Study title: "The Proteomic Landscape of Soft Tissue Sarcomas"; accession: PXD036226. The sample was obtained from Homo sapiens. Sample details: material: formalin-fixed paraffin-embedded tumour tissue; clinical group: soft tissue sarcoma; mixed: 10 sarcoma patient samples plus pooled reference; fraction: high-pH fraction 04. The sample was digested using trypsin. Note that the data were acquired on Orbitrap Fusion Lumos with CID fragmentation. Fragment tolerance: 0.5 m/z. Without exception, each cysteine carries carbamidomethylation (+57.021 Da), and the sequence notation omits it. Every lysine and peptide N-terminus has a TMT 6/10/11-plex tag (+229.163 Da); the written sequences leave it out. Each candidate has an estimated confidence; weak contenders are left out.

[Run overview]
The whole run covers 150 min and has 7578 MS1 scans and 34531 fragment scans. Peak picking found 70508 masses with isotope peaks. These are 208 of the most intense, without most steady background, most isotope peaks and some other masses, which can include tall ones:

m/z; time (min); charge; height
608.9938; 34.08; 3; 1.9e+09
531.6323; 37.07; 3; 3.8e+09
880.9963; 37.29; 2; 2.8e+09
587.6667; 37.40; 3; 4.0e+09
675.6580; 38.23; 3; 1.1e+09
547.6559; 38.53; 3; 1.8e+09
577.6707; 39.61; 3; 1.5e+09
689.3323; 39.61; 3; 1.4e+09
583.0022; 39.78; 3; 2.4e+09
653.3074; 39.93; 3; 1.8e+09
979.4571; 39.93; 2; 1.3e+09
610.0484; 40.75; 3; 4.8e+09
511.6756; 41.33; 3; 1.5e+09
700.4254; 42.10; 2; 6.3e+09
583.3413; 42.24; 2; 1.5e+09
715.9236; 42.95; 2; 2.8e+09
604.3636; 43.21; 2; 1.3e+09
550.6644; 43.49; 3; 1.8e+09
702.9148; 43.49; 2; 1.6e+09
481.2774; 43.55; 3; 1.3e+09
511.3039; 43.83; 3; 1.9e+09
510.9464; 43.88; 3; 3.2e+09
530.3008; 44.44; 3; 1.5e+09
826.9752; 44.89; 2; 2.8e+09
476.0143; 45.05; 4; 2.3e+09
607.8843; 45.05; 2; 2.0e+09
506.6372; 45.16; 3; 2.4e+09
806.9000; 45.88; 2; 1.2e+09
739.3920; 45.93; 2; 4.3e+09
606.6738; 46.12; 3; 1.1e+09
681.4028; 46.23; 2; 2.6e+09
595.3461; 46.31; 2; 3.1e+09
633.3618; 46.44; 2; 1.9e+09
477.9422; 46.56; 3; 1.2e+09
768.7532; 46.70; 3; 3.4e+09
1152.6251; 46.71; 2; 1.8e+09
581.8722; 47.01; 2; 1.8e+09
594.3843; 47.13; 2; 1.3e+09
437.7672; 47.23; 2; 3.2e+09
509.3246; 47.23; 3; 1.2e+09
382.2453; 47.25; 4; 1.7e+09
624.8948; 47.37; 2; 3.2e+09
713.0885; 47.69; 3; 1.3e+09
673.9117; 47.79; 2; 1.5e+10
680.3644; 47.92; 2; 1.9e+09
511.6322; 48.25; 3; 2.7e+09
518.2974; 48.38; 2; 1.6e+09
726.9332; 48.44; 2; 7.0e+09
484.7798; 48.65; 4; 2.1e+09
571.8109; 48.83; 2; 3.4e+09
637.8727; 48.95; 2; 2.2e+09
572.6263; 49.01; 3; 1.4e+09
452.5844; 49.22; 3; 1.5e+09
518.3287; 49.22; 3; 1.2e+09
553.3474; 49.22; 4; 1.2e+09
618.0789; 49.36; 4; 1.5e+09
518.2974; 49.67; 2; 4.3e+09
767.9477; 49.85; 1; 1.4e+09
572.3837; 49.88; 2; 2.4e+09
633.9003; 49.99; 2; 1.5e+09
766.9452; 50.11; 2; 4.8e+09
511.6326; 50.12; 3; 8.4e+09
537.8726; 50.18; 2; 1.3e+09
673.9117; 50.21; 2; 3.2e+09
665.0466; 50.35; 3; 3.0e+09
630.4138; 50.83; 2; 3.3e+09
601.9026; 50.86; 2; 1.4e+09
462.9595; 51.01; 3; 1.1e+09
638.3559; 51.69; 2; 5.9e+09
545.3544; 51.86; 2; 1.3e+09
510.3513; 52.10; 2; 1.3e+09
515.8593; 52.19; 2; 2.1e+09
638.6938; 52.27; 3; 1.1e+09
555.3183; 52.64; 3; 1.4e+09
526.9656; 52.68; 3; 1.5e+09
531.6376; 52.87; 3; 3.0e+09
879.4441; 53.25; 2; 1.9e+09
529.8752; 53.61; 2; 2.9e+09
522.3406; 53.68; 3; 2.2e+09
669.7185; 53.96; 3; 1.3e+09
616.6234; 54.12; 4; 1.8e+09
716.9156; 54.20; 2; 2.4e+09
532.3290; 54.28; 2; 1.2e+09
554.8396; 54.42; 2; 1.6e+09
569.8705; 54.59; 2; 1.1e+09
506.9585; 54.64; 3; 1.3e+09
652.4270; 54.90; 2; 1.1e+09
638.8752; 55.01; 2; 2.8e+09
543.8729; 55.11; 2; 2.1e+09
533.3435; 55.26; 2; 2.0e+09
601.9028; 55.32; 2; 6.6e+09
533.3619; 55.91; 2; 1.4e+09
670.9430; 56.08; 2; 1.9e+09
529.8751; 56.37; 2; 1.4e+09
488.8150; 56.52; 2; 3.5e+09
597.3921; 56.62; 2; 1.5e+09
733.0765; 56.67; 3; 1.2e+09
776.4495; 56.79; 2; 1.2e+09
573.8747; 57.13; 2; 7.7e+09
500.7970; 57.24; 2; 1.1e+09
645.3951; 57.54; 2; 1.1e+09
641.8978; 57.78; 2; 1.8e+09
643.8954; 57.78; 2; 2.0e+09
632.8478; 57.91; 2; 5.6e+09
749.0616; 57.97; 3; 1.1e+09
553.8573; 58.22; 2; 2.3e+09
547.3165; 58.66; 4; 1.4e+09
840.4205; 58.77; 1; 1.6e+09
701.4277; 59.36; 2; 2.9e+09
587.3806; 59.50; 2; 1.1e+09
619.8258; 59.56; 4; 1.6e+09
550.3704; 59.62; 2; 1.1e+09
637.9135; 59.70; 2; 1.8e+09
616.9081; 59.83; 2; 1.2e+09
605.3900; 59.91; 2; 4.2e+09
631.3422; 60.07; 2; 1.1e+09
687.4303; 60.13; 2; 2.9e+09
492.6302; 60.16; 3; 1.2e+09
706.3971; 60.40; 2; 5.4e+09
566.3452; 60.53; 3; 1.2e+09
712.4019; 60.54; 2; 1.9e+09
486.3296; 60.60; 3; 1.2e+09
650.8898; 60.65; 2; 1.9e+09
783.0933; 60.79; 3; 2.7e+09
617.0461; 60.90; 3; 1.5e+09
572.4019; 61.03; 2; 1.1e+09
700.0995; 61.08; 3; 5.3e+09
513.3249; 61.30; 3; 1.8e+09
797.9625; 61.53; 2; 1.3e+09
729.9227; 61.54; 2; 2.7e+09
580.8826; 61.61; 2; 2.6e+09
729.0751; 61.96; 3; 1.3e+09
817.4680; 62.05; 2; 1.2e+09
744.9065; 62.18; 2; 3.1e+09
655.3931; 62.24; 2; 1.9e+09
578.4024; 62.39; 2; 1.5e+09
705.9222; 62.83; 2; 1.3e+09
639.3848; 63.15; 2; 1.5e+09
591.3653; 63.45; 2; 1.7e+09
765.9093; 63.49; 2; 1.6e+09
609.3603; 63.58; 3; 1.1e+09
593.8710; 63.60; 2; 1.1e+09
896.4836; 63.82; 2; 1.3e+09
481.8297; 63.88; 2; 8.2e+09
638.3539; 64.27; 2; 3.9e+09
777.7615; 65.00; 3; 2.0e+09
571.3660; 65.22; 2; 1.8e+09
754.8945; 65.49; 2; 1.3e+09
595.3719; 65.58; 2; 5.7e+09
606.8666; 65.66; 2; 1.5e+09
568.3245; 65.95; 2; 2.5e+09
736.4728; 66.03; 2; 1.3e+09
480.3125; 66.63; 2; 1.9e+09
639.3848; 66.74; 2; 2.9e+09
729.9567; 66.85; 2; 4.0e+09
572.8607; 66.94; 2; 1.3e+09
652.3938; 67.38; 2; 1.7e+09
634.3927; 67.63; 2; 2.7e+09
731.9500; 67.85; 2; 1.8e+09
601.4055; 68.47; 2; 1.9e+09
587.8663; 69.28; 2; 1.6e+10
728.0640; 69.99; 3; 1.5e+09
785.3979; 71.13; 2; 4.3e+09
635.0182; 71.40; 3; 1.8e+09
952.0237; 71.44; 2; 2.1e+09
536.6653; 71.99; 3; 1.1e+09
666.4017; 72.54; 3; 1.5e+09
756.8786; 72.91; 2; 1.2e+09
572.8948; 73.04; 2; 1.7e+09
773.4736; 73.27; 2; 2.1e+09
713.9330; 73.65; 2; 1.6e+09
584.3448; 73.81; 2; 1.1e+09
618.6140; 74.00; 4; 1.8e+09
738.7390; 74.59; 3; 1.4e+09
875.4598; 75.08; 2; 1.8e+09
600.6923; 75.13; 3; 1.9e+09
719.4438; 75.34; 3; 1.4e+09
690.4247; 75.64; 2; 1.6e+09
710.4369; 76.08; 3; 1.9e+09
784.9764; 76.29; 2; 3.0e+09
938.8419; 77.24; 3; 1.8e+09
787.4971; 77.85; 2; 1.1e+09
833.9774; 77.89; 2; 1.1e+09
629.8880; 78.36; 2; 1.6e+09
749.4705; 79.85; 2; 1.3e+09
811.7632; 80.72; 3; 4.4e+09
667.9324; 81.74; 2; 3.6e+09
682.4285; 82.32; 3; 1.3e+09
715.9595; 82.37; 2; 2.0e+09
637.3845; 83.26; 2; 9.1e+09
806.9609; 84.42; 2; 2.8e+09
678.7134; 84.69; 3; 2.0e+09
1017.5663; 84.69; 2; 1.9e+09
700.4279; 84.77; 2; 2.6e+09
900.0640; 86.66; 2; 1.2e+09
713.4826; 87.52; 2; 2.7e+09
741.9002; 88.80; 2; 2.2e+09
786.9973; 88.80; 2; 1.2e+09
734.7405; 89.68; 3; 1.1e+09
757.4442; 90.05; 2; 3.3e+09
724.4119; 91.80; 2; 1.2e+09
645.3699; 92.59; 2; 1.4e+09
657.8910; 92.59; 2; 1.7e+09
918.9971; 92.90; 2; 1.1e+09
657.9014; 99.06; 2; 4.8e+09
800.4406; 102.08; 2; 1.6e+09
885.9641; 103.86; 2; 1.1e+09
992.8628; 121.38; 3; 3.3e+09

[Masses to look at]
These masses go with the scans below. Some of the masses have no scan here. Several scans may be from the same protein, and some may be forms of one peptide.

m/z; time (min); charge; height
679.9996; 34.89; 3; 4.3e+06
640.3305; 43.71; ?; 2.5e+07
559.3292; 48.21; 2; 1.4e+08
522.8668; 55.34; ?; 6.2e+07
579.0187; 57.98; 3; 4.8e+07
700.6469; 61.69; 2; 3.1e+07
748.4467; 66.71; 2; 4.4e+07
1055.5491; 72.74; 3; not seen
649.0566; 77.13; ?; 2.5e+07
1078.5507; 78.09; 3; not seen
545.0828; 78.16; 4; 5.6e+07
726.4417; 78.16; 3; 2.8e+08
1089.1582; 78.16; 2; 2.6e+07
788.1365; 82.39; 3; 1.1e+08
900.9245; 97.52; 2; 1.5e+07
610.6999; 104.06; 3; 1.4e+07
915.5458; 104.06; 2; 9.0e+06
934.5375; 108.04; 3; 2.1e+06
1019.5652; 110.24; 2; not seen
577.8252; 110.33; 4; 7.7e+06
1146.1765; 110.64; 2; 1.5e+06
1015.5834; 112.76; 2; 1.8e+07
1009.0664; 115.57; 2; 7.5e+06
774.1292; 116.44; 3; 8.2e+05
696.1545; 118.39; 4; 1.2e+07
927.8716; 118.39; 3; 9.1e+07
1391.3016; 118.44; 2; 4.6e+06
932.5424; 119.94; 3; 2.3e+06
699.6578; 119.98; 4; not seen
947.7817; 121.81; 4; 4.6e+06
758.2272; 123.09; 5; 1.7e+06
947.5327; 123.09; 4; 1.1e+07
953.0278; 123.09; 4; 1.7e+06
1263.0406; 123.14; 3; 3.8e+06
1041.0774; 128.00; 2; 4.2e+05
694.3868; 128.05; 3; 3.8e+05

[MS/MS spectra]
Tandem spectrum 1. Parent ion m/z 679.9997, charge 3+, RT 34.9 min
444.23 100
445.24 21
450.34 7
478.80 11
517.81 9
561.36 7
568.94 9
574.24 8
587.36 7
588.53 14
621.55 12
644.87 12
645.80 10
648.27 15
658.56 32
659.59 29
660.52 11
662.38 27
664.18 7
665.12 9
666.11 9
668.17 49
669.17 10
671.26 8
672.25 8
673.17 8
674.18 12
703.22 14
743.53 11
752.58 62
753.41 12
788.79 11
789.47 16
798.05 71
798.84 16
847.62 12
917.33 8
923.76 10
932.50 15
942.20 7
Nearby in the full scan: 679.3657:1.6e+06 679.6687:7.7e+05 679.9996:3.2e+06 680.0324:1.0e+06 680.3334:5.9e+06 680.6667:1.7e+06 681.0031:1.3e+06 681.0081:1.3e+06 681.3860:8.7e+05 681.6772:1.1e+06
Peaks accounted for:
- y4, 444.23
- y6 +CV, 703.22
- y11 2+, 561.36
- y13 2+ +TT, 662.38
- b4, 587.36
- b5 +A, 658.56
- b8 +GTT, 917.33
- b12 2+, 588.53
- b13 2+ +C, 668.17
- b15 2+ +CV, 798.05
- b18 2+ or y8-H2O, 932.50
- parent-H2O 3+, 674.18
- y4 iso1, 445.24
Best hit: ANTAAGTTGGGSCCVPTAR (90%)
From: Inhibin beta C chain (INHBC, P55103)

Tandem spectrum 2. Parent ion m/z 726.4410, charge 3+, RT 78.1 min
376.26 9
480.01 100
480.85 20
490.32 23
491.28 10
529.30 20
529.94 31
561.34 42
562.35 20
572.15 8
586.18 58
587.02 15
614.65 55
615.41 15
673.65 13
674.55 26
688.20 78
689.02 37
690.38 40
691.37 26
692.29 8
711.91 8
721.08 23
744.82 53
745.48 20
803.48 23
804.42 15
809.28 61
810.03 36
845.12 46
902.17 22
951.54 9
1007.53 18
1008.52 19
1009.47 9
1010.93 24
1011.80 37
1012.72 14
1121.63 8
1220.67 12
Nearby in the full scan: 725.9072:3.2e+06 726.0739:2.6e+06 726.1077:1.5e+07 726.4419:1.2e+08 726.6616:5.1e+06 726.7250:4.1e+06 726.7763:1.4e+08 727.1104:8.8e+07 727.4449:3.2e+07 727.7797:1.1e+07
Peaks accounted for:
- y1 +K, 376.26
- y2 +N, 490.32
- y3 +A, 561.34
- y4 +E, 690.38
- y5 +L, 803.48
- y7 +GF, 1007.53
- b4 2+, 480.01
- b5 2+ +V, 529.30
- b6 2+ +L, 586.18
- b7 2+ +G, 614.65
- b8 2+ +F, 688.20
- b9 2+ +L, 744.82
- b10 2+ +E, 809.28
- y2 iso1, 491.28
- y3 iso1, 562.35
Best hit: KQQDVLGFLEANK (99%)
From: Adapter SH3BGRL (SH3BGRL, O75368)

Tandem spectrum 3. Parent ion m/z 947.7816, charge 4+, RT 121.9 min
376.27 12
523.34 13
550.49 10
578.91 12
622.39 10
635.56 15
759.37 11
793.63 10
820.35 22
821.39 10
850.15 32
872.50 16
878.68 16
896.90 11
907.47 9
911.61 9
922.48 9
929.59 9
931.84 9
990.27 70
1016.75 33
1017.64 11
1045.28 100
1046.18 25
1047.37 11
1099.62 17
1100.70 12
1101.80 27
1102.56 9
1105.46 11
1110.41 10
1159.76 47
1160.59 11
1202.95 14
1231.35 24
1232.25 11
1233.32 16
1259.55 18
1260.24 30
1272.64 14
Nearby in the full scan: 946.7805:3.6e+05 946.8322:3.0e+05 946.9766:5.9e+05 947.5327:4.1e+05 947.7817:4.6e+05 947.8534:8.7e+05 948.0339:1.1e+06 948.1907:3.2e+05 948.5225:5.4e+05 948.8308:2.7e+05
Peaks accounted for:
- y8, 820.35
- y15 2+, 911.61
- y17 2+ +PL, 1016.75
- y18 2+ +G, 1045.28
- y19 2+ +L, 1101.80
- y21 2+ +SD, 1202.95
- y22 2+ +G, 1231.35
- y23 2+ +G, 1259.55
- y25 3+ +GI, 896.90
- b5, 759.37
- b6 +I, 872.50
- b8 +NI, 1099.62
- b8 2+, 550.49
- b15 2+, 850.15
- b16 2+ +G, 878.68
- y10-H2O, 1272.64
- y8 iso1, 821.39
- b8 iso1, 1100.70
Best hit: TITDVINIGIGGSDLGPLMVTEALKPYSSGGPR at M+1 (40%)
From: Glucose-6-phosphate isomerase (GPI, P06744), if the peptide is right

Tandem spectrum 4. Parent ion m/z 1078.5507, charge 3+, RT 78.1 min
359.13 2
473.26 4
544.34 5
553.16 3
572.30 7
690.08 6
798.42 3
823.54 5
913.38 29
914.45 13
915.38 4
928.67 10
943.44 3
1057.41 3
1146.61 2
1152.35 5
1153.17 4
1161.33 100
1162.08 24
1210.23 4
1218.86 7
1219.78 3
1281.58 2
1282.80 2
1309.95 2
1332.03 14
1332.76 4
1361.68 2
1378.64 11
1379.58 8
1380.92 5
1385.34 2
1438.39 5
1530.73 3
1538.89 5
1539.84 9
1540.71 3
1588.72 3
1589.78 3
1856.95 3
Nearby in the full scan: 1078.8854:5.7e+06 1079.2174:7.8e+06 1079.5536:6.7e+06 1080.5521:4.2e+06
Peaks accounted for:
- y4, 553.16
- y7 +FNE, 943.44
- y10 +PQI, 1281.58
- y11 +P, 1378.64
- y11 2+, 690.08
- y13 +PL, 1588.72
- y20 2+, 1161.33
- y21 2+ +N(+0.98), 1218.86
- y25 2+, 1438.39
- b1 +E, 359.13
- b2 +N, 473.26
- b3 +V, 572.30
- b5 +PE, 798.42
- b6 +N(+0.98), 913.38
- b13 2+, 823.54
- b15 2+ +PL, 928.67
- b25 2+, 1530.73
- y11-NH3, 1361.68
- a3, 544.34
- y23 2+ or b22-H2O 2+, 1332.03
- b6 iso1, 914.45
- y11 iso1, 1379.58
- y13 iso1, 1589.78
Best hit: ENVPEN(+0.98)SRPATGYPLPPQIFNESQYR (90%)
From: Adapter SH3BGRL (SH3BGRL, O75368)

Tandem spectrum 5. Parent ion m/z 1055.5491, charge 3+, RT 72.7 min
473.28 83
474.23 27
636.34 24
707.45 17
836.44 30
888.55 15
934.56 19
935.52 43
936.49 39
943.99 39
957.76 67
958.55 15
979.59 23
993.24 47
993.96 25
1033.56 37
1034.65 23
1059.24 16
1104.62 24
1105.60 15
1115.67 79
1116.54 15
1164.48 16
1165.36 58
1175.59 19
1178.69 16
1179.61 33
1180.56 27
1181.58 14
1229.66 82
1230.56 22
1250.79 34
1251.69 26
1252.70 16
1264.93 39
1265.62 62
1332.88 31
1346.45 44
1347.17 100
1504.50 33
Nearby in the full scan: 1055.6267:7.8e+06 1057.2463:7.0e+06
Peaks accounted for:
- y3 +YPK, 636.34
- y4 +A, 707.45
- y5 +E, 836.44
- y6 +V, 935.52
- y8 +MI, 1179.61
- y9 +A, 1250.79
- y20 2+, 1115.67
- b7, 934.56
- b8 +V, 1033.56
- b9 +A, 1104.62
- b10 +A, 1175.59
- b18 2+, 957.76
- b19 2+ +A, 993.24
- b22 2+ +MIV, 1164.48
- b24 2+ +EA, 1264.93
- y2 or b3, 473.28
- y24 2+ or b25 2+, 1346.45
- b8 iso1, 1034.65
- b9 iso1, 1105.60
- y8 iso1, 1180.56
- y9 iso1, 1251.69
Best hit: EGGQYGLVAACAAGGQGHAMIVEAYPK at M+1 (70%); alternatively EGGQYGLVAACAAGGQ(+0.98)GHAMIVEAYPK (15%)
Either deamidation, or the instrument picked a heavier isotope.
From: Trifunctional enzyme subunit beta, mitochondrial (HADHB, P55084)

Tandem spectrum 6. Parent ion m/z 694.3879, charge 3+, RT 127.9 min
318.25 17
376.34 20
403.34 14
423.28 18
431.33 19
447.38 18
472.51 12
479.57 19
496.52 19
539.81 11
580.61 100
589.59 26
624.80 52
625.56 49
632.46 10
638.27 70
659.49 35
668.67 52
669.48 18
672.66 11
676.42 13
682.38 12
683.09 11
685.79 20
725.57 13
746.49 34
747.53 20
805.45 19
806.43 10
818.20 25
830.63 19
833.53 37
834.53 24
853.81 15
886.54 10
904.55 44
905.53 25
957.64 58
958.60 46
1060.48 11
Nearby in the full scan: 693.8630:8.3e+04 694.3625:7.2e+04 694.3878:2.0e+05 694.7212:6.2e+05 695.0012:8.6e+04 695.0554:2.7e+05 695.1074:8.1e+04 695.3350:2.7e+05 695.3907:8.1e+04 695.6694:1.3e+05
Peaks accounted for:
- y3 +FTR, 423.28
- y6 +PLI, 746.49
- y7 +S, 833.53
- y8 +A, 904.55
- b5, 805.45
- b7 2+ +WS, 539.81
- b8 2+ +V, 589.59
- b9 2+ +A, 624.80
- b10 2+ +S, 668.67
- y5-NH3, 632.46
- y8-H2O, 886.54
- b7-H2O, 1060.48
- b8-H2O 2+, 580.61
- b10-H2O 2+, 659.49
- y6 iso1, 747.53
- b5 iso1, 806.43
- y7 iso1, 834.53
- y8 iso1, 905.53
Best hit: DAFELWSVASPLIFTR (90%)
From: Neutrophil collagenase (MMP8, P22894)

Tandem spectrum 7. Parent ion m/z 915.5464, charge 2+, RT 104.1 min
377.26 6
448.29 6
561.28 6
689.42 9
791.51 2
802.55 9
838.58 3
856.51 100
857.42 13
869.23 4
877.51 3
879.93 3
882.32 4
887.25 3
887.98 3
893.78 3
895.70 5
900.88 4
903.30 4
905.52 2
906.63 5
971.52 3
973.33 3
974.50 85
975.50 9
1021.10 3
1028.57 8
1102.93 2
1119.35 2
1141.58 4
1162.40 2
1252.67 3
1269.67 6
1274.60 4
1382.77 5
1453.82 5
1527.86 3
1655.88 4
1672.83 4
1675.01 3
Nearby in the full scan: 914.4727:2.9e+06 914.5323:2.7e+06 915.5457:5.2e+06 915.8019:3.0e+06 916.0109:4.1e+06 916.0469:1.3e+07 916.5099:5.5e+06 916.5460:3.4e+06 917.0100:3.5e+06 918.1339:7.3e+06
Peaks accounted for:
- y8, 856.51
- y9 +D, 971.52
- y10 +G, 1028.57
- y12 +QL, 1269.67
- y13 +L, 1382.77
- y14 +A, 1453.82
- b1 +F, 377.26
- b2 +A, 448.29
- b3 +L, 561.28
- b4 +Q, 689.42
- b5 +L, 802.55
- b7 +GD, 974.50
- b14, 1655.88
- y8-H2O, 838.58
- y12-NH3, 1252.67
- parent-H2O 2+, 906.63
- y8 iso1, 857.42
- b7 iso1, 975.50
Best hit: FALQLGDPSTGLLIR (99%)
From: tRNA 2'-phosphotransferase 1 (TRPT1, Q86TN4)

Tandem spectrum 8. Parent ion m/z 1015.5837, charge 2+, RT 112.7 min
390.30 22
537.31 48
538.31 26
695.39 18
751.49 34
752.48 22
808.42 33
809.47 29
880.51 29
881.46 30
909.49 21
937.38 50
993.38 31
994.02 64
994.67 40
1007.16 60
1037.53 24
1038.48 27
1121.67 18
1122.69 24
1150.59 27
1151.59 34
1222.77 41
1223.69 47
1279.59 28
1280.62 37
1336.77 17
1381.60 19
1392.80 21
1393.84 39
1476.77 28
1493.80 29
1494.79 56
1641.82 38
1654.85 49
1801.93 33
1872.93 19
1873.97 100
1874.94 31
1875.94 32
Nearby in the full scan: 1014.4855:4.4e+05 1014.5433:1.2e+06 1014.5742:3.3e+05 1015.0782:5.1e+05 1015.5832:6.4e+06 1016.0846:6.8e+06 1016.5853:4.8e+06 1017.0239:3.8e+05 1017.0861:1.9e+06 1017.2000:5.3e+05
Peaks accounted for: no assignments
Best hit: no confident match

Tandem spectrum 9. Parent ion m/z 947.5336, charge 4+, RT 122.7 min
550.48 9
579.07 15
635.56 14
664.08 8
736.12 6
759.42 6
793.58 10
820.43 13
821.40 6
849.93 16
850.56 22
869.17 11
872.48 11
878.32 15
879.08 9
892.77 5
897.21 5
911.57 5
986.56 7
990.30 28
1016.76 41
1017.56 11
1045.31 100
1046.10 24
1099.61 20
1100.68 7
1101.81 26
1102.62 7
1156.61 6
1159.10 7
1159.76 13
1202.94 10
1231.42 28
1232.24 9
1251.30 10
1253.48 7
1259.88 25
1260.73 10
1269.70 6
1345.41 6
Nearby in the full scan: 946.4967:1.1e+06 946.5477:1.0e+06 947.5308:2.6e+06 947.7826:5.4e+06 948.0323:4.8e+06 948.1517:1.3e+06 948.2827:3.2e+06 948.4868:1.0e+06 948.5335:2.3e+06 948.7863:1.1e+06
Peaks accounted for:
- y8, 820.43
- y15 2+, 911.57
- y17 2+ +PL, 1016.76
- y18 2+ +G, 1045.31
- y19 2+ +L, 1101.81
- y20 2+ +D, 1159.10
- y21 2+ +S, 1202.94
- y22 2+ +G, 1231.42
- y23 2+ +G, 1259.88
- b5, 759.42
- b6 +I, 872.48
- b7 +N, 986.56
- b8 +I, 1099.61
- b8 2+, 550.48
- b9 +G, 1156.61
- b10 +I, 1269.70
- b10 2+, 635.56
- b14 2+, 793.58
- y8 iso1, 821.40
- b8 iso1, 1100.68
Best hit: TITDVINIGIGGSDLGPLMVTEALKPYSSGGPR (90%)
From: Glucose-6-phosphate isomerase (GPI, P06744)

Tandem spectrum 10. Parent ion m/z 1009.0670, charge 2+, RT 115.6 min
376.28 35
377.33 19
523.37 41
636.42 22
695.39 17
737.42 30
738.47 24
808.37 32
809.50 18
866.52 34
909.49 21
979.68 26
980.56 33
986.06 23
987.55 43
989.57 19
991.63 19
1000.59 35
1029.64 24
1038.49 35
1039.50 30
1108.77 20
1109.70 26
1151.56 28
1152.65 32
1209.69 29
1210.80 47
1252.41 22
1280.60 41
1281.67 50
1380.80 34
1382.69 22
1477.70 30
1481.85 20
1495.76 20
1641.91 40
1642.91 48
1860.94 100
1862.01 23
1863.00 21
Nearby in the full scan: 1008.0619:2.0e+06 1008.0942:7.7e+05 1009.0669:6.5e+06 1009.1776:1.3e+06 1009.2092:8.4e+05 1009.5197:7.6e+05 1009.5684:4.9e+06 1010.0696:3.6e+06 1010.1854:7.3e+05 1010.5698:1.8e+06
Peaks accounted for:
- y1 +K, 376.28
- y2 +F, 523.37
- y3 +L, 636.42
- y4 +T, 737.42
- y5 +E, 866.52
- y6 +I, 979.68
- y7 +Q(+0.98), 1108.77
- y8 +T, 1209.69
- b4, 695.39
- b5 +L, 808.37
- b6 +T, 909.49
- b7 +Q(+0.98), 1038.49
- b8 +I, 1151.56
- b9 +E, 1280.60
- b12 +TLF, 1641.91
- b11-NH3, 1477.70
- b5 iso1, 809.50
- b12 iso1, 1642.91
Best hit: FCTGLTQ(+0.98)IETLFK (99%)
From: Creatine kinase B-type (CKB, P12277)

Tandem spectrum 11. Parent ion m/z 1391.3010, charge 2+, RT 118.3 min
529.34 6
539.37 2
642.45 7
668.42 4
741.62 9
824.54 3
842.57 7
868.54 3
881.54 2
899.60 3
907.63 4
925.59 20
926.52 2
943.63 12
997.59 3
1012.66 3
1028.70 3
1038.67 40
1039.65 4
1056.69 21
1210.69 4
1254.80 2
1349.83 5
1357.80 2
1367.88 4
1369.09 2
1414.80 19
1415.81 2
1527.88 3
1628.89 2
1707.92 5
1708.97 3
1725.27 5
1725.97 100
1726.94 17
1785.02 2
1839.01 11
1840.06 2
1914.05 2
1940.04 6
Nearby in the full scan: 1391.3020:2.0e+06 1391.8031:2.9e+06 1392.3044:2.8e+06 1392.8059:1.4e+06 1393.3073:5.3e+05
Peaks accounted for:
- y2 +YK, 539.37
- y3 +E, 668.42
- y5 +TV, 868.54
- y6 +E, 997.59
- y8 +NV, 1210.69
- y9 +F, 1357.80
- y10 +G, 1414.80
- y11 +I, 1527.88
- y12 +T, 1628.89
- y13 +P, 1725.97
- y14 +I, 1839.01
- y15 +T, 1940.04
- b3 +LGE, 529.34
- b4 +I, 642.45
- b5 +V, 741.62
- b6 +T, 842.57
- b7 +T, 943.63
- b8 +I, 1056.69
- b10 +PT, 1254.80
- b11 +I, 1367.88
- b15, 1785.02
- b16 +E, 1914.05
- y13-H2O, 1707.92
- b6-H2O, 824.54
- b7-H2O, 925.59
- b8-H2O, 1038.67
- b11-H2O, 1349.83
- a8, 1028.70
- b7-H2O iso1, 926.52
- y10 iso1, 1415.81
- y13 iso1, 1726.94
- y14 iso1, 1840.06
Best hit: LGEIVTTIPTIGFNVETVEYK (99%)
From: ADP-ribosylation factor 1 (ARF1, P84077) (or a close relative)

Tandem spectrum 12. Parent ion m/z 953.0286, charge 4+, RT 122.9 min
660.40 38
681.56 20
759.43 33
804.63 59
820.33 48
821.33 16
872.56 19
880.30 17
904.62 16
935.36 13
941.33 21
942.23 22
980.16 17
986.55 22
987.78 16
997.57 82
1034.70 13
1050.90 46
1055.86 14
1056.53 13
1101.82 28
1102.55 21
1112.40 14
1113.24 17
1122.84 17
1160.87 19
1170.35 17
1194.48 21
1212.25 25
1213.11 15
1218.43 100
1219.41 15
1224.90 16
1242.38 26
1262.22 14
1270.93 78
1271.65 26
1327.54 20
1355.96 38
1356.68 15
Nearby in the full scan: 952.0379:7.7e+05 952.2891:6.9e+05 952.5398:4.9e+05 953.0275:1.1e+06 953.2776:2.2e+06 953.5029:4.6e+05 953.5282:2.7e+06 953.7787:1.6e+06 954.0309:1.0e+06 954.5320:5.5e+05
Peaks accounted for:
- y8, 820.33
- y11 2+ +ALK, 681.56
- y19 2+, 1101.82
- y20 2+ +D(+21.98), 1170.35
- y22 2+ +GS, 1242.38
- y23 2+ +G, 1270.93
- y25 2+ +GI, 1355.96
- y27 3+ +NI, 980.16
- y29 3+ +VI, 1050.90
- y31 3+ +TD, 1122.84
- b4, 660.40
- b5 +V, 759.43
- b6 +I, 872.56
- b7 +N, 986.55
- b14 2+, 804.63
- b22 2+, 1224.90
- y8 iso1, 821.33
Best hit: TITDVINIGIGGSDLGPLMVTEALKPYSSGGPR with a sodium ion in place of a proton (+21.982 Da) (unlocalised) (40%)
From: Glucose-6-phosphate isomerase (GPI, P06744), if the peptide is right

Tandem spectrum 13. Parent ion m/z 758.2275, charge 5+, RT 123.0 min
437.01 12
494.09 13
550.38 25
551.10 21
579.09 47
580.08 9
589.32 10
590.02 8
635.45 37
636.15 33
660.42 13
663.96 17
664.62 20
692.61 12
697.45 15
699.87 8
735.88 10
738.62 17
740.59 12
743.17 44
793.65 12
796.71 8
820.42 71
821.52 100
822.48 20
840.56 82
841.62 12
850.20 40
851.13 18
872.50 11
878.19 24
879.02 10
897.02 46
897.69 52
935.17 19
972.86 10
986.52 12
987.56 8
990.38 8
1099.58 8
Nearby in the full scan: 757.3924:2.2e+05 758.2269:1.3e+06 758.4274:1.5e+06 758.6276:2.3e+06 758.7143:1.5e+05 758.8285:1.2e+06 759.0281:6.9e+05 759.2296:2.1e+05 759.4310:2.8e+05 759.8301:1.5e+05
The same neutral mass as scan 9, in a different charge state and at about the same time. The peaks in common include that scan's b6, b7, b8 and y8.
Peaks accounted for:
- y8, 820.42
- y9 2+ +K, 589.32
- y18 3+, 697.45
- y22 3+, 821.52
- y23 3+ +G, 840.56
- y25 3+ +GI, 897.02
- y27 3+ +NI, 972.86
- b4, 660.42
- b6 +VI, 872.50
- b7 +N, 986.52
- b8 +I, 1099.58
- b9 2+ +G, 579.09
- b15 2+, 850.20
- b7 iso1, 987.56
Best hit: TITDVINIGIGGSDLGPLMVTEALKPYSSGGPR (90%)
From: Glucose-6-phosphate isomerase (GPI, P06744)

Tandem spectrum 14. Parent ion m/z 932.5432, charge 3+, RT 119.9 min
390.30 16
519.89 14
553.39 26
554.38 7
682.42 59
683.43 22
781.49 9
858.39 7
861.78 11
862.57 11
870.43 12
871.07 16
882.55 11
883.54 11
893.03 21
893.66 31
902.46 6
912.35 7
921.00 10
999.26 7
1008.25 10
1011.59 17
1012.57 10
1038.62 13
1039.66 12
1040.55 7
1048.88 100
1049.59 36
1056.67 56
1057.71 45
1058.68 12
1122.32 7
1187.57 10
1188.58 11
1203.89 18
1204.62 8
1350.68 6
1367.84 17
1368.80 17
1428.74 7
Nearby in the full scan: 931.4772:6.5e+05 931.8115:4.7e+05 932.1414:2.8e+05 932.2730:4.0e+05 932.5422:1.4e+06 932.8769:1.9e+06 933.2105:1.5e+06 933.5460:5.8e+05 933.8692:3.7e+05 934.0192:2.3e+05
Peaks accounted for: no assignments
Best hit: unidentified

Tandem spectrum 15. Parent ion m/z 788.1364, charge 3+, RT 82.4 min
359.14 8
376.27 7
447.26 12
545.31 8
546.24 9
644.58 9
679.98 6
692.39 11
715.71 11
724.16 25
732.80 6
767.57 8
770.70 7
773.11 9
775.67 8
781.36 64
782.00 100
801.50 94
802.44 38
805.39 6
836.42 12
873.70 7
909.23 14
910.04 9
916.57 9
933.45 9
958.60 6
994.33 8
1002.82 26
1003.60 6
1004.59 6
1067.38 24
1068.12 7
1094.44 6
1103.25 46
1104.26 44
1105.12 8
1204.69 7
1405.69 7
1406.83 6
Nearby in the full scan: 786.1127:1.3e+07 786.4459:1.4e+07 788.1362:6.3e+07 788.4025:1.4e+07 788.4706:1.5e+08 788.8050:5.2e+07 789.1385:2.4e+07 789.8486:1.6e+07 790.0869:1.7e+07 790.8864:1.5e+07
Peaks accounted for: no assignments
Best hit: unassigned

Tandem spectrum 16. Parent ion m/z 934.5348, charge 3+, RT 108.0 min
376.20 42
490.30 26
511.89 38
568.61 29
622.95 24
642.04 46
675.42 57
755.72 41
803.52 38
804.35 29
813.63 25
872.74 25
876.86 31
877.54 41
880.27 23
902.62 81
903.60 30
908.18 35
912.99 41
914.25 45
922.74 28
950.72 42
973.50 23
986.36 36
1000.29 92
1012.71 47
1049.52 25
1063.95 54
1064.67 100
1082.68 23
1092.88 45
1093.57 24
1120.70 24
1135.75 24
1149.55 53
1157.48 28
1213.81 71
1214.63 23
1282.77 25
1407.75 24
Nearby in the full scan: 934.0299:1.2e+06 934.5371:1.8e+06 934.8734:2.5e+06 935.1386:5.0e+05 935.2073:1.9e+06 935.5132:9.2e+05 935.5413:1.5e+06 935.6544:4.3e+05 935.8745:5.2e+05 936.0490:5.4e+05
Peaks accounted for:
- y1 +K, 376.20
- y4 +GLE, 675.42
- y5 +Q, 803.52
- y6 +V, 902.62
- y7 +F, 1049.52
- b2 +FL, 490.30
- b7 2+, 511.89
- b8 +L, 1135.75
- b8 2+, 568.61
- b9 +F, 1282.77
- b9 2+, 642.04
- b11 2+ +LN, 755.72
- b13 2+ +DQ, 876.86
- b14 2+ +F, 950.72
- b15 2+ +V, 1000.29
- b16 2+ +Q, 1063.95
- b17 2+ +G, 1092.88
- b18 2+ +L, 1149.55
- y6 iso1, 903.60
Best hit: FLPHGQLLFLNDQFVQGLEK (99%)
From: AP-5 complex subunit sigma-1 (AP5S1, Q9NUS5)

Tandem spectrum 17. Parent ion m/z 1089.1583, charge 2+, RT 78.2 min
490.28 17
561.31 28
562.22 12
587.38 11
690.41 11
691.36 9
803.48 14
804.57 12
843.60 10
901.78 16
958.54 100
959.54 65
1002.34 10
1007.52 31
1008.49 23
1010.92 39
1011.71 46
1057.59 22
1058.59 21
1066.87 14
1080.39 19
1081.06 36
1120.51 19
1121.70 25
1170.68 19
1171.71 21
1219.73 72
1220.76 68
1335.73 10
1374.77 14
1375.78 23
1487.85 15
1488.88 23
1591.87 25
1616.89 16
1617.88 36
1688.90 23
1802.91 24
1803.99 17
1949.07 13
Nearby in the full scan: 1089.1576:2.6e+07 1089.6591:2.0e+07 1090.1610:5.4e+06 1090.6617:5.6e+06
The same neutral mass as scan 2, at another charge and at about the same time. The peaks in common include that scan's y2, y3, y4, y5 and y7.
Peaks accounted for:
- y2 +NK, 490.28
- y3 +A, 561.31
- y4 +E, 690.41
- y5 +L, 803.48
- y7 +GF, 1007.52
- y8 +L, 1120.51
- y9 +V, 1219.73
- b1 +K, 587.38
- b3 +QQ, 843.60
- b4 +D, 958.54
- b5 +V, 1057.59
- b6 +L, 1170.68
- b8 +GF, 1374.77
- b9 +L, 1487.85
- b10 +E, 1616.89
- parent-H2O 2+, 1080.39
- parent-NH3 2+, 1081.06
- y3 iso1, 562.22
- b4 iso1, 959.54
- y7 iso1, 1008.49
- y9 iso1, 1220.76
Best hit: KQQDVLGFLEANK (99%)
From: Adapter SH3BGRL (SH3BGRL, O75368)

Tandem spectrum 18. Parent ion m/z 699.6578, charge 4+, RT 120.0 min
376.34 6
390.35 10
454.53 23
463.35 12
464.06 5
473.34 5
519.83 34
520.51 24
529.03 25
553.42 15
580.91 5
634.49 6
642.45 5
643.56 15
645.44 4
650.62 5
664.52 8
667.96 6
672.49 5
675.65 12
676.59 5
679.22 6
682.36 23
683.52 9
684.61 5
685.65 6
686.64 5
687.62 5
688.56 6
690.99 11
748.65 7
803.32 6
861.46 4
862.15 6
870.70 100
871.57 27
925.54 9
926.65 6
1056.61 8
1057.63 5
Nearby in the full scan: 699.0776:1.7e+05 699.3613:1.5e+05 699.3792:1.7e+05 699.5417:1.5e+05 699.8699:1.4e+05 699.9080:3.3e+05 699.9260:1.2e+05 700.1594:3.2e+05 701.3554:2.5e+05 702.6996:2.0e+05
Peaks accounted for:
- y1 +K, 376.34
- y3 +E(+14.02)Y, 682.36
- y13 2+, 870.70
- b4, 642.45
- b8, 1056.61
- b7-H2O, 925.54
- b11-H2O 2+, 675.65
- b8 2+ or b3, 529.03
- y3 iso1, 683.52
- b7-H2O iso1, 926.65
Best hit: LGEIVTTIPTIGFNVETVE(+14.02)YK (25%)
From: ADP-ribosylation factor 1 (ARF1, P84077) (or a close relative), if the peptide is right

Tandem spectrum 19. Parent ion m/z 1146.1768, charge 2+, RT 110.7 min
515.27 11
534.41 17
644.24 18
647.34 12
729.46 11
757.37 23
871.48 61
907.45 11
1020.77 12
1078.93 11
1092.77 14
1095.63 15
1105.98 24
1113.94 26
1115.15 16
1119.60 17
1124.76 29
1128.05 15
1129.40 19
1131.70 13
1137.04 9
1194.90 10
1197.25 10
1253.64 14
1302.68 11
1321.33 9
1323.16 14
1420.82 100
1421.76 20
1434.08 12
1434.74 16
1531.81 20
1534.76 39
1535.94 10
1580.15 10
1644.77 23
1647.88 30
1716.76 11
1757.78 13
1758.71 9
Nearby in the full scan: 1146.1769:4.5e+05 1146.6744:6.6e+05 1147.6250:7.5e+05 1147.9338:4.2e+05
Peaks accounted for:
- y3 +ASK, 534.41
- y4 +I, 647.34
- y6 +FI, 907.45
- y7 +L, 1020.77
- y9 +SS, 1194.90
- y11 +PE, 1420.82
- y12 +N, 1534.76
- y13 +L, 1647.88
- b3 +TLA, 515.27
- b4 +Q(+0.98), 644.24
- b5 +L, 757.37
- b6 +N, 871.48
- b12, 1531.81
- b13 +I, 1644.77
- b14 +I, 1757.78
- b10-H2O, 1253.64
- a5, 729.46
- parent-H2O 2+, 1137.04
- y11 iso1, 1421.76
- y12 iso1, 1535.94
- b14 iso1, 1758.71
Best hit: TLAQ(+0.98)LNPESSLFIIASK (85%); alternatively TLAQLN(+0.98)PESSLFIIASK (15%)
The doubt is over which residue is modified.
From: Glucose-6-phosphate isomerase (GPI, P06744)

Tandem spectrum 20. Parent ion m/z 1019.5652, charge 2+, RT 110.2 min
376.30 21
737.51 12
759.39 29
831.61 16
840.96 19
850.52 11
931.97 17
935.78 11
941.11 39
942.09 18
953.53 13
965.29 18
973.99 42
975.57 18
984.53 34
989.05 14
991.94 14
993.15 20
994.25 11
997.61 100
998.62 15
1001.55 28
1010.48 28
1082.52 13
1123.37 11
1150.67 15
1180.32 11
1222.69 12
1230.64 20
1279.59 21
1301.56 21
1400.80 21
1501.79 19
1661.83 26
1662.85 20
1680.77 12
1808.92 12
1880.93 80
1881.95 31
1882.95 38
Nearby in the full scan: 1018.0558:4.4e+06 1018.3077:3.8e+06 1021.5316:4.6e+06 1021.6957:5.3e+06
Compared with scan 10, the neutral mass is about 21.00 Da heavier. Recurring here: that scan's y1 and y4. Moved by the same mass: scan 10's b9 to 1301.56, b12 to 1662.85, y8 to 1230.64.
Peaks accounted for:
- y1 +K, 376.30
- y4 +TLF, 737.51
- y6 +IE(+21.98), 1001.55
- y8 +TQ, 1230.64
- y10 +GL, 1400.80
- y11 +T, 1501.79
- y12 +C, 1661.83
- y12 2+, 831.61
- b8, 1150.67
- b9 +E(+21.98), 1301.56
- b12 +TLF, 1662.85
- y6-NH3, 984.53
- parent-H2O 2+, 1010.48
Best hit: FCTGLTQIETLFK plus a sodium ion in place of a proton (+21.982 Da), site not determined (90%)
From: Creatine kinase B-type (CKB, P12277)

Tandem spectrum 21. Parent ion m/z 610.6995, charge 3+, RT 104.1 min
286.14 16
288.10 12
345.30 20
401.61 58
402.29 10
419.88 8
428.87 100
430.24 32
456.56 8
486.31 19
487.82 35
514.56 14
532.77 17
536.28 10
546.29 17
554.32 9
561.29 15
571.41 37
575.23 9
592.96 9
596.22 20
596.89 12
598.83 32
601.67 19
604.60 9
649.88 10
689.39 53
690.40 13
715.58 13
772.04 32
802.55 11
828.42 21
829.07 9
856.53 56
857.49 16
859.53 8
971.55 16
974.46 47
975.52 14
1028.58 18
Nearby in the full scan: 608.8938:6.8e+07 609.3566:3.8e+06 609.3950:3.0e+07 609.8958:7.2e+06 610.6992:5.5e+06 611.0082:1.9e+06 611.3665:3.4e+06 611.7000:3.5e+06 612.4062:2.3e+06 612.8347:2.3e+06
The same neutral mass as scan 7, in a different charge state and at about the same time. Shared peaks include scan 7's b3, b4, b5, b7, y8, y9 and y10.
Peaks accounted for:
- y2 +IR, 288.10
- y5 +GLL, 571.41
- y8 +PST, 856.53
- y8 2+, 428.87
- y9 +D, 971.55
- y9 2+, 486.31
- y10 +G, 1028.58
- b3 +FAL, 561.29
- b4 +Q, 689.39
- b5 +L, 802.55
- b6 +G, 859.53
- b7 +D, 974.46
- b7 2+, 487.82
- b8 2+ +P, 536.28
- b12 2+, 715.58
- b13 2+ +L, 772.04
- b14 2+ +I, 828.42
- y8-H2O 2+, 419.88
- b11-H2O 2+, 649.88
- b2-H2O or b6 2+, 430.24
- b4 iso1, 690.40
- y8 iso1, 857.49
- b7 iso1, 975.52
Best hit: FALQLGDPSTGLLIR (99%)
From: tRNA 2'-phosphotransferase 1 (TRPT1, Q86TN4)

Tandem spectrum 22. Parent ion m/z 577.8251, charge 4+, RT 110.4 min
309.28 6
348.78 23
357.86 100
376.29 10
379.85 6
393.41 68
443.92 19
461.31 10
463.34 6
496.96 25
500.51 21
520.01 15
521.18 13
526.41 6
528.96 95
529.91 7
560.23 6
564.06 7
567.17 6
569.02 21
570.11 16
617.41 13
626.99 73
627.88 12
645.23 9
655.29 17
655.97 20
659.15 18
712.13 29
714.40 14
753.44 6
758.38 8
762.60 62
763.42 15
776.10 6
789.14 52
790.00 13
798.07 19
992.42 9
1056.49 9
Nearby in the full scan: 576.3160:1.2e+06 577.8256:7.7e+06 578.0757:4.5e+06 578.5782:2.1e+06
Peaks accounted for:
- y1 +K, 376.29
- y2 +S, 463.34
- y4 +PG, 617.41
- y4 2+, 309.28
- y5 +P, 714.40
- y5 2+, 357.86
- y6 2+ +A, 393.41
- y7 2+ +T, 443.92
- y8 2+ +L, 500.51
- y9 +G, 1056.49
- y9 2+, 528.96
- y13 2+, 776.10
- b5, 758.38
- b5 2+, 379.85
- b6 2+ +Y, 461.31
- b7 +A, 992.42
- b9 2+ +FL, 626.99
- b10 2+ +G, 655.29
- b11 2+ +L, 712.13
- b12 2+ +T, 762.60
- b13 2+ +A, 798.07
- b12-H2O 2+, 753.44
- b13-H2O 2+, 789.14
- a3, 560.23
- y3 or y9-H2O 2+, 520.01
- b4 or y11 2+, 659.15
Best hit: ENN(+0.98)AVYAFLGLTAPPGSK (50%); alternatively EN(+0.98)NAVYAFLGLTAPPGSK (45%)
The doubt is over which residue is modified.
From: Adapter SH3BGRL (SH3BGRL, O75368)

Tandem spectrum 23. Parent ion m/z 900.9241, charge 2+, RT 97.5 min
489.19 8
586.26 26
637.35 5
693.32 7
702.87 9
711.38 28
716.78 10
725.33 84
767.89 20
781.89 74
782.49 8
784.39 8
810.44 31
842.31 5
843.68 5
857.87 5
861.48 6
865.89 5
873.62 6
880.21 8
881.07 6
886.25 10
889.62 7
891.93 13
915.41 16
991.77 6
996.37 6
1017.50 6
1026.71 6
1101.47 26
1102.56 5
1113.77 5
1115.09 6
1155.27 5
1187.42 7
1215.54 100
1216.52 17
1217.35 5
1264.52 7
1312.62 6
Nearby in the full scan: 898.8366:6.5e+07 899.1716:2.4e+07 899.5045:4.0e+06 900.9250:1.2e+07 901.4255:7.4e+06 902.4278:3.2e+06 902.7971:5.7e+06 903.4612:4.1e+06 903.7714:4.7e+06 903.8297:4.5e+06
Peaks accounted for:
- y4, 489.19
- y5 +P, 586.26
- y7 +WN, 886.25
- y8 +M, 1017.50
- b3 +DYE, 637.35
- b4 +F, 784.39
- b5 +M, 915.41
- b6 +W, 1101.47
- b7 +N, 1215.54
- b8 +P, 1312.62
- b9 2+ +H, 725.33
- b10 2+ +L, 781.89
- b11 2+ +G, 810.44
- parent-H2O 2+, 891.93
- b6 iso1, 1102.56
- b7 iso1, 1216.52
Best hit: DYEFMWNPHLGY (99%)
From: Creatine kinase B-type (CKB, P12277)

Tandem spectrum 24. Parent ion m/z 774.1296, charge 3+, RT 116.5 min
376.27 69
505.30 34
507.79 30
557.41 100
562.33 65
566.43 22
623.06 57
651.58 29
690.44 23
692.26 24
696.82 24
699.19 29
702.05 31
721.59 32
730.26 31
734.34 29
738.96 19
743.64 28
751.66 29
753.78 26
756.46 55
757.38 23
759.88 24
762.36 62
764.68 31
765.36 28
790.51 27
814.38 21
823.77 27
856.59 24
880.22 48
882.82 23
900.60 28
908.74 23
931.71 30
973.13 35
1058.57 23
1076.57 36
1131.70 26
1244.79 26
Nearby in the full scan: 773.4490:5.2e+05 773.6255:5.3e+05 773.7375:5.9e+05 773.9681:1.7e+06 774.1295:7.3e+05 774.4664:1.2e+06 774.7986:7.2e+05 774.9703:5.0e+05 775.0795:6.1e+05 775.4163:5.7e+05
Peaks accounted for:
- y1 +K, 376.27
- y2 +E, 505.30
- y3 +G, 562.33
- y8, 1076.57
- b4, 690.44
- b7 +AGL, 931.71
- b9 +TV, 1131.70
- b9 2+, 566.43
- b10 +L, 1244.79
- b10 2+, 623.06
- b11 2+ +G, 651.58
- b12 2+ +T, 702.05
- b14 2+ +QD, 823.77
- b15 2+ +L, 880.22
- b16 2+ +G, 908.74
- y8-H2O, 1058.57
- b9-H2O 2+, 557.41
- b14-H2O 2+, 814.38
- y5 or a6, 790.51
Best hit: FISIAGLTVLGTQDLGEK (99%)
From: Collagen alpha-3(V) chain (COL5A3, P25940)

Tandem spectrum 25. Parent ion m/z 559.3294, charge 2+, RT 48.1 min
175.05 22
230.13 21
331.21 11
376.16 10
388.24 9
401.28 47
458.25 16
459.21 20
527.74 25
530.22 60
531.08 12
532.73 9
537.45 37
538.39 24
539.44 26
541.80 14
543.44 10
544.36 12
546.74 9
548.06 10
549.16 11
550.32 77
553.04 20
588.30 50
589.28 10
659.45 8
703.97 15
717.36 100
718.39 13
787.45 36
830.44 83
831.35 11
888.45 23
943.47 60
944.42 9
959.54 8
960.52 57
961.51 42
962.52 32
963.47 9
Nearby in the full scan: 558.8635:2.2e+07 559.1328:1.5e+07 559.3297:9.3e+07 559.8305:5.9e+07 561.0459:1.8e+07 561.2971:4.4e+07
Peaks accounted for:
- y1 +R, 175.05
- y3 +LI, 401.28
- y4 +E, 530.22
- y5 +E, 659.45
- b2 +QT, 459.21
- b3 +E, 588.30
- b4 +E, 717.36
- b5 +L, 830.44
- b6 +I, 943.47
- parent-H2O 2+, 550.32
- y4 iso1, 531.08
- b3 iso1, 589.28
- b4 iso1, 718.39
- b5 iso1, 831.35
- b6 iso1, 944.42
Best hit: QTEELIR (85%); alternatively TQEELIR (5%)
Two adjacent residues could be the other way round.
From: Rho guanine nucleotide exchange factor 15 (ARHGEF15, O94989)

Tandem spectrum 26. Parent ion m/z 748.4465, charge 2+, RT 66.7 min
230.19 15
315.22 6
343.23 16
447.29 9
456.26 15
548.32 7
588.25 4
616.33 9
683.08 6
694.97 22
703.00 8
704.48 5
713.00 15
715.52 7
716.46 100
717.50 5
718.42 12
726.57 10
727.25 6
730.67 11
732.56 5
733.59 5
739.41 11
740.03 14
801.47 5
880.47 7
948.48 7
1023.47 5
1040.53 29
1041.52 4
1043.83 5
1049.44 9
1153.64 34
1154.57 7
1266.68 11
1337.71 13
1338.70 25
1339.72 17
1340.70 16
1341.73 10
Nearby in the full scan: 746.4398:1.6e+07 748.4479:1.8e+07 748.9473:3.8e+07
Peaks accounted for:
- y2 +AK, 447.29
- y6, 880.47
- b3 +RET, 616.33
- b7, 1049.44
- a3, 588.25
- parent-H2O 2+, 739.41
Best hit: RETSQAFAK (45%); alternatively VQMTAAAFAK (15%)
The evidence is split between these peptides.

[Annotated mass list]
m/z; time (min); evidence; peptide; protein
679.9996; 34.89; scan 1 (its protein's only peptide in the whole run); ANTAAGTTGGGSCCVPTAR; INHBC (rests on one peptide)
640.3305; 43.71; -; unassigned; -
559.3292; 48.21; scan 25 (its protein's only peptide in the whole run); QTEELIR; ARHGEF15 (rests on one peptide)
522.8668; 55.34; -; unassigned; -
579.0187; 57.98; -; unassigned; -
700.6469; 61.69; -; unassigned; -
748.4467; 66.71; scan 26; RETSQAFAK (only a guess); -
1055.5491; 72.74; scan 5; EGGQYGLVAACAAGGQGHAMIVEAYPK at M+1 (uncertain); HADHB
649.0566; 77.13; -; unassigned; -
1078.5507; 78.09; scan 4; ENVPEN(+0.98)SRPATGYPLPPQIFNESQYR; SH3BGRL
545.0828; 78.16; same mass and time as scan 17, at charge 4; KQQDVLGFLEANK; SH3BGRL
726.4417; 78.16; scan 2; KQQDVLGFLEANK; SH3BGRL
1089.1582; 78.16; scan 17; KQQDVLGFLEANK; SH3BGRL
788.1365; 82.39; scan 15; unassigned; -
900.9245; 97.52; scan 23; DYEFMWNPHLGY; CKB
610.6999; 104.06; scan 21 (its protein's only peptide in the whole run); FALQLGDPSTGLLIR; TRPT1 (rests on one peptide)
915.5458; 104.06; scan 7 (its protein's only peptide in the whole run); FALQLGDPSTGLLIR; TRPT1 (rests on one peptide)
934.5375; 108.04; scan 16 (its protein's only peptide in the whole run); FLPHGQLLFLNDQFVQGLEK; AP5S1 (rests on one peptide)
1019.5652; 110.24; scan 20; FCTGLTQIETLFK plus a sodium ion in place of a proton (+21.982 Da), site not determined; CKB
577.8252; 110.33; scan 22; ENN(+0.98)AVYAFLGLTAPPGSK (site uncertain); SH3BGRL
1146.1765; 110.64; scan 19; TLAQ(+0.98)LNPESSLFIIASK (site uncertain); GPI
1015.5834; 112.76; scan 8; unassigned; -
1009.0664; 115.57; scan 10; FCTGLTQ(+0.98)IETLFK; CKB
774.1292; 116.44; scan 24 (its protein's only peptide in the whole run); FISIAGLTVLGTQDLGEK; COL5A3 (rests on one peptide)
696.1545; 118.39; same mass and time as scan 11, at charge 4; LGEIVTTIPTIGFNVETVEYK; ARF1 (or a close relative)
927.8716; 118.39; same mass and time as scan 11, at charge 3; LGEIVTTIPTIGFNVETVEYK; ARF1 (or a close relative)
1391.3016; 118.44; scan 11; LGEIVTTIPTIGFNVETVEYK; ARF1 (or a close relative)
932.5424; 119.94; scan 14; unassigned; -
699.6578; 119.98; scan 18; LGEIVTTIPTIGFNVETVE(+14.02)YK (only a guess); ARF1 (or a close relative), if the peptide is right
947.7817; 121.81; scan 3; TITDVINIGIGGSDLGPLMVTEALKPYSSGGPR at M+1 (only a guess); GPI, if the peptide is right
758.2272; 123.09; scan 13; TITDVINIGIGGSDLGPLMVTEALKPYSSGGPR; GPI
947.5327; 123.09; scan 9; TITDVINIGIGGSDLGPLMVTEALKPYSSGGPR; GPI
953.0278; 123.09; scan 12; TITDVINIGIGGSDLGPLMVTEALKPYSSGGPR, carrying a sodium ion in place of a proton (+21.982 Da) at an undetermined site (only a guess); GPI, if the peptide is right
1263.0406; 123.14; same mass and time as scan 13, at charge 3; TITDVINIGIGGSDLGPLMVTEALKPYSSGGPR; GPI
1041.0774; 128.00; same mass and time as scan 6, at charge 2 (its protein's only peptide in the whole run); DAFELWSVASPLIFTR; MMP8 (rests on one peptide)
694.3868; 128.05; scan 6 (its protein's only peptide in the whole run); DAFELWSVASPLIFTR; MMP8 (rests on one peptide)

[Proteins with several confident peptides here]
- Scans 2, 4, 17 and 22: 3 peptides of Adapter SH3BGRL (SH3BGRL, O75368). These scans cover residues 19-31, 51-76 and 87-104 of its 114 residues.
- Scans 9, 13 and 19: 2 peptides of Glucose-6-phosphate isomerase (GPI, P06744). These scans cover residues 148-180 and 195-211 of its 558 residues. Scans 3 and 12 may belong here too.
- Scans 10, 20 and 23: 2 peptides of Creatine kinase B-type (CKB, P12277). These scans cover residues 253-265 and 268-279 of its 381 residues.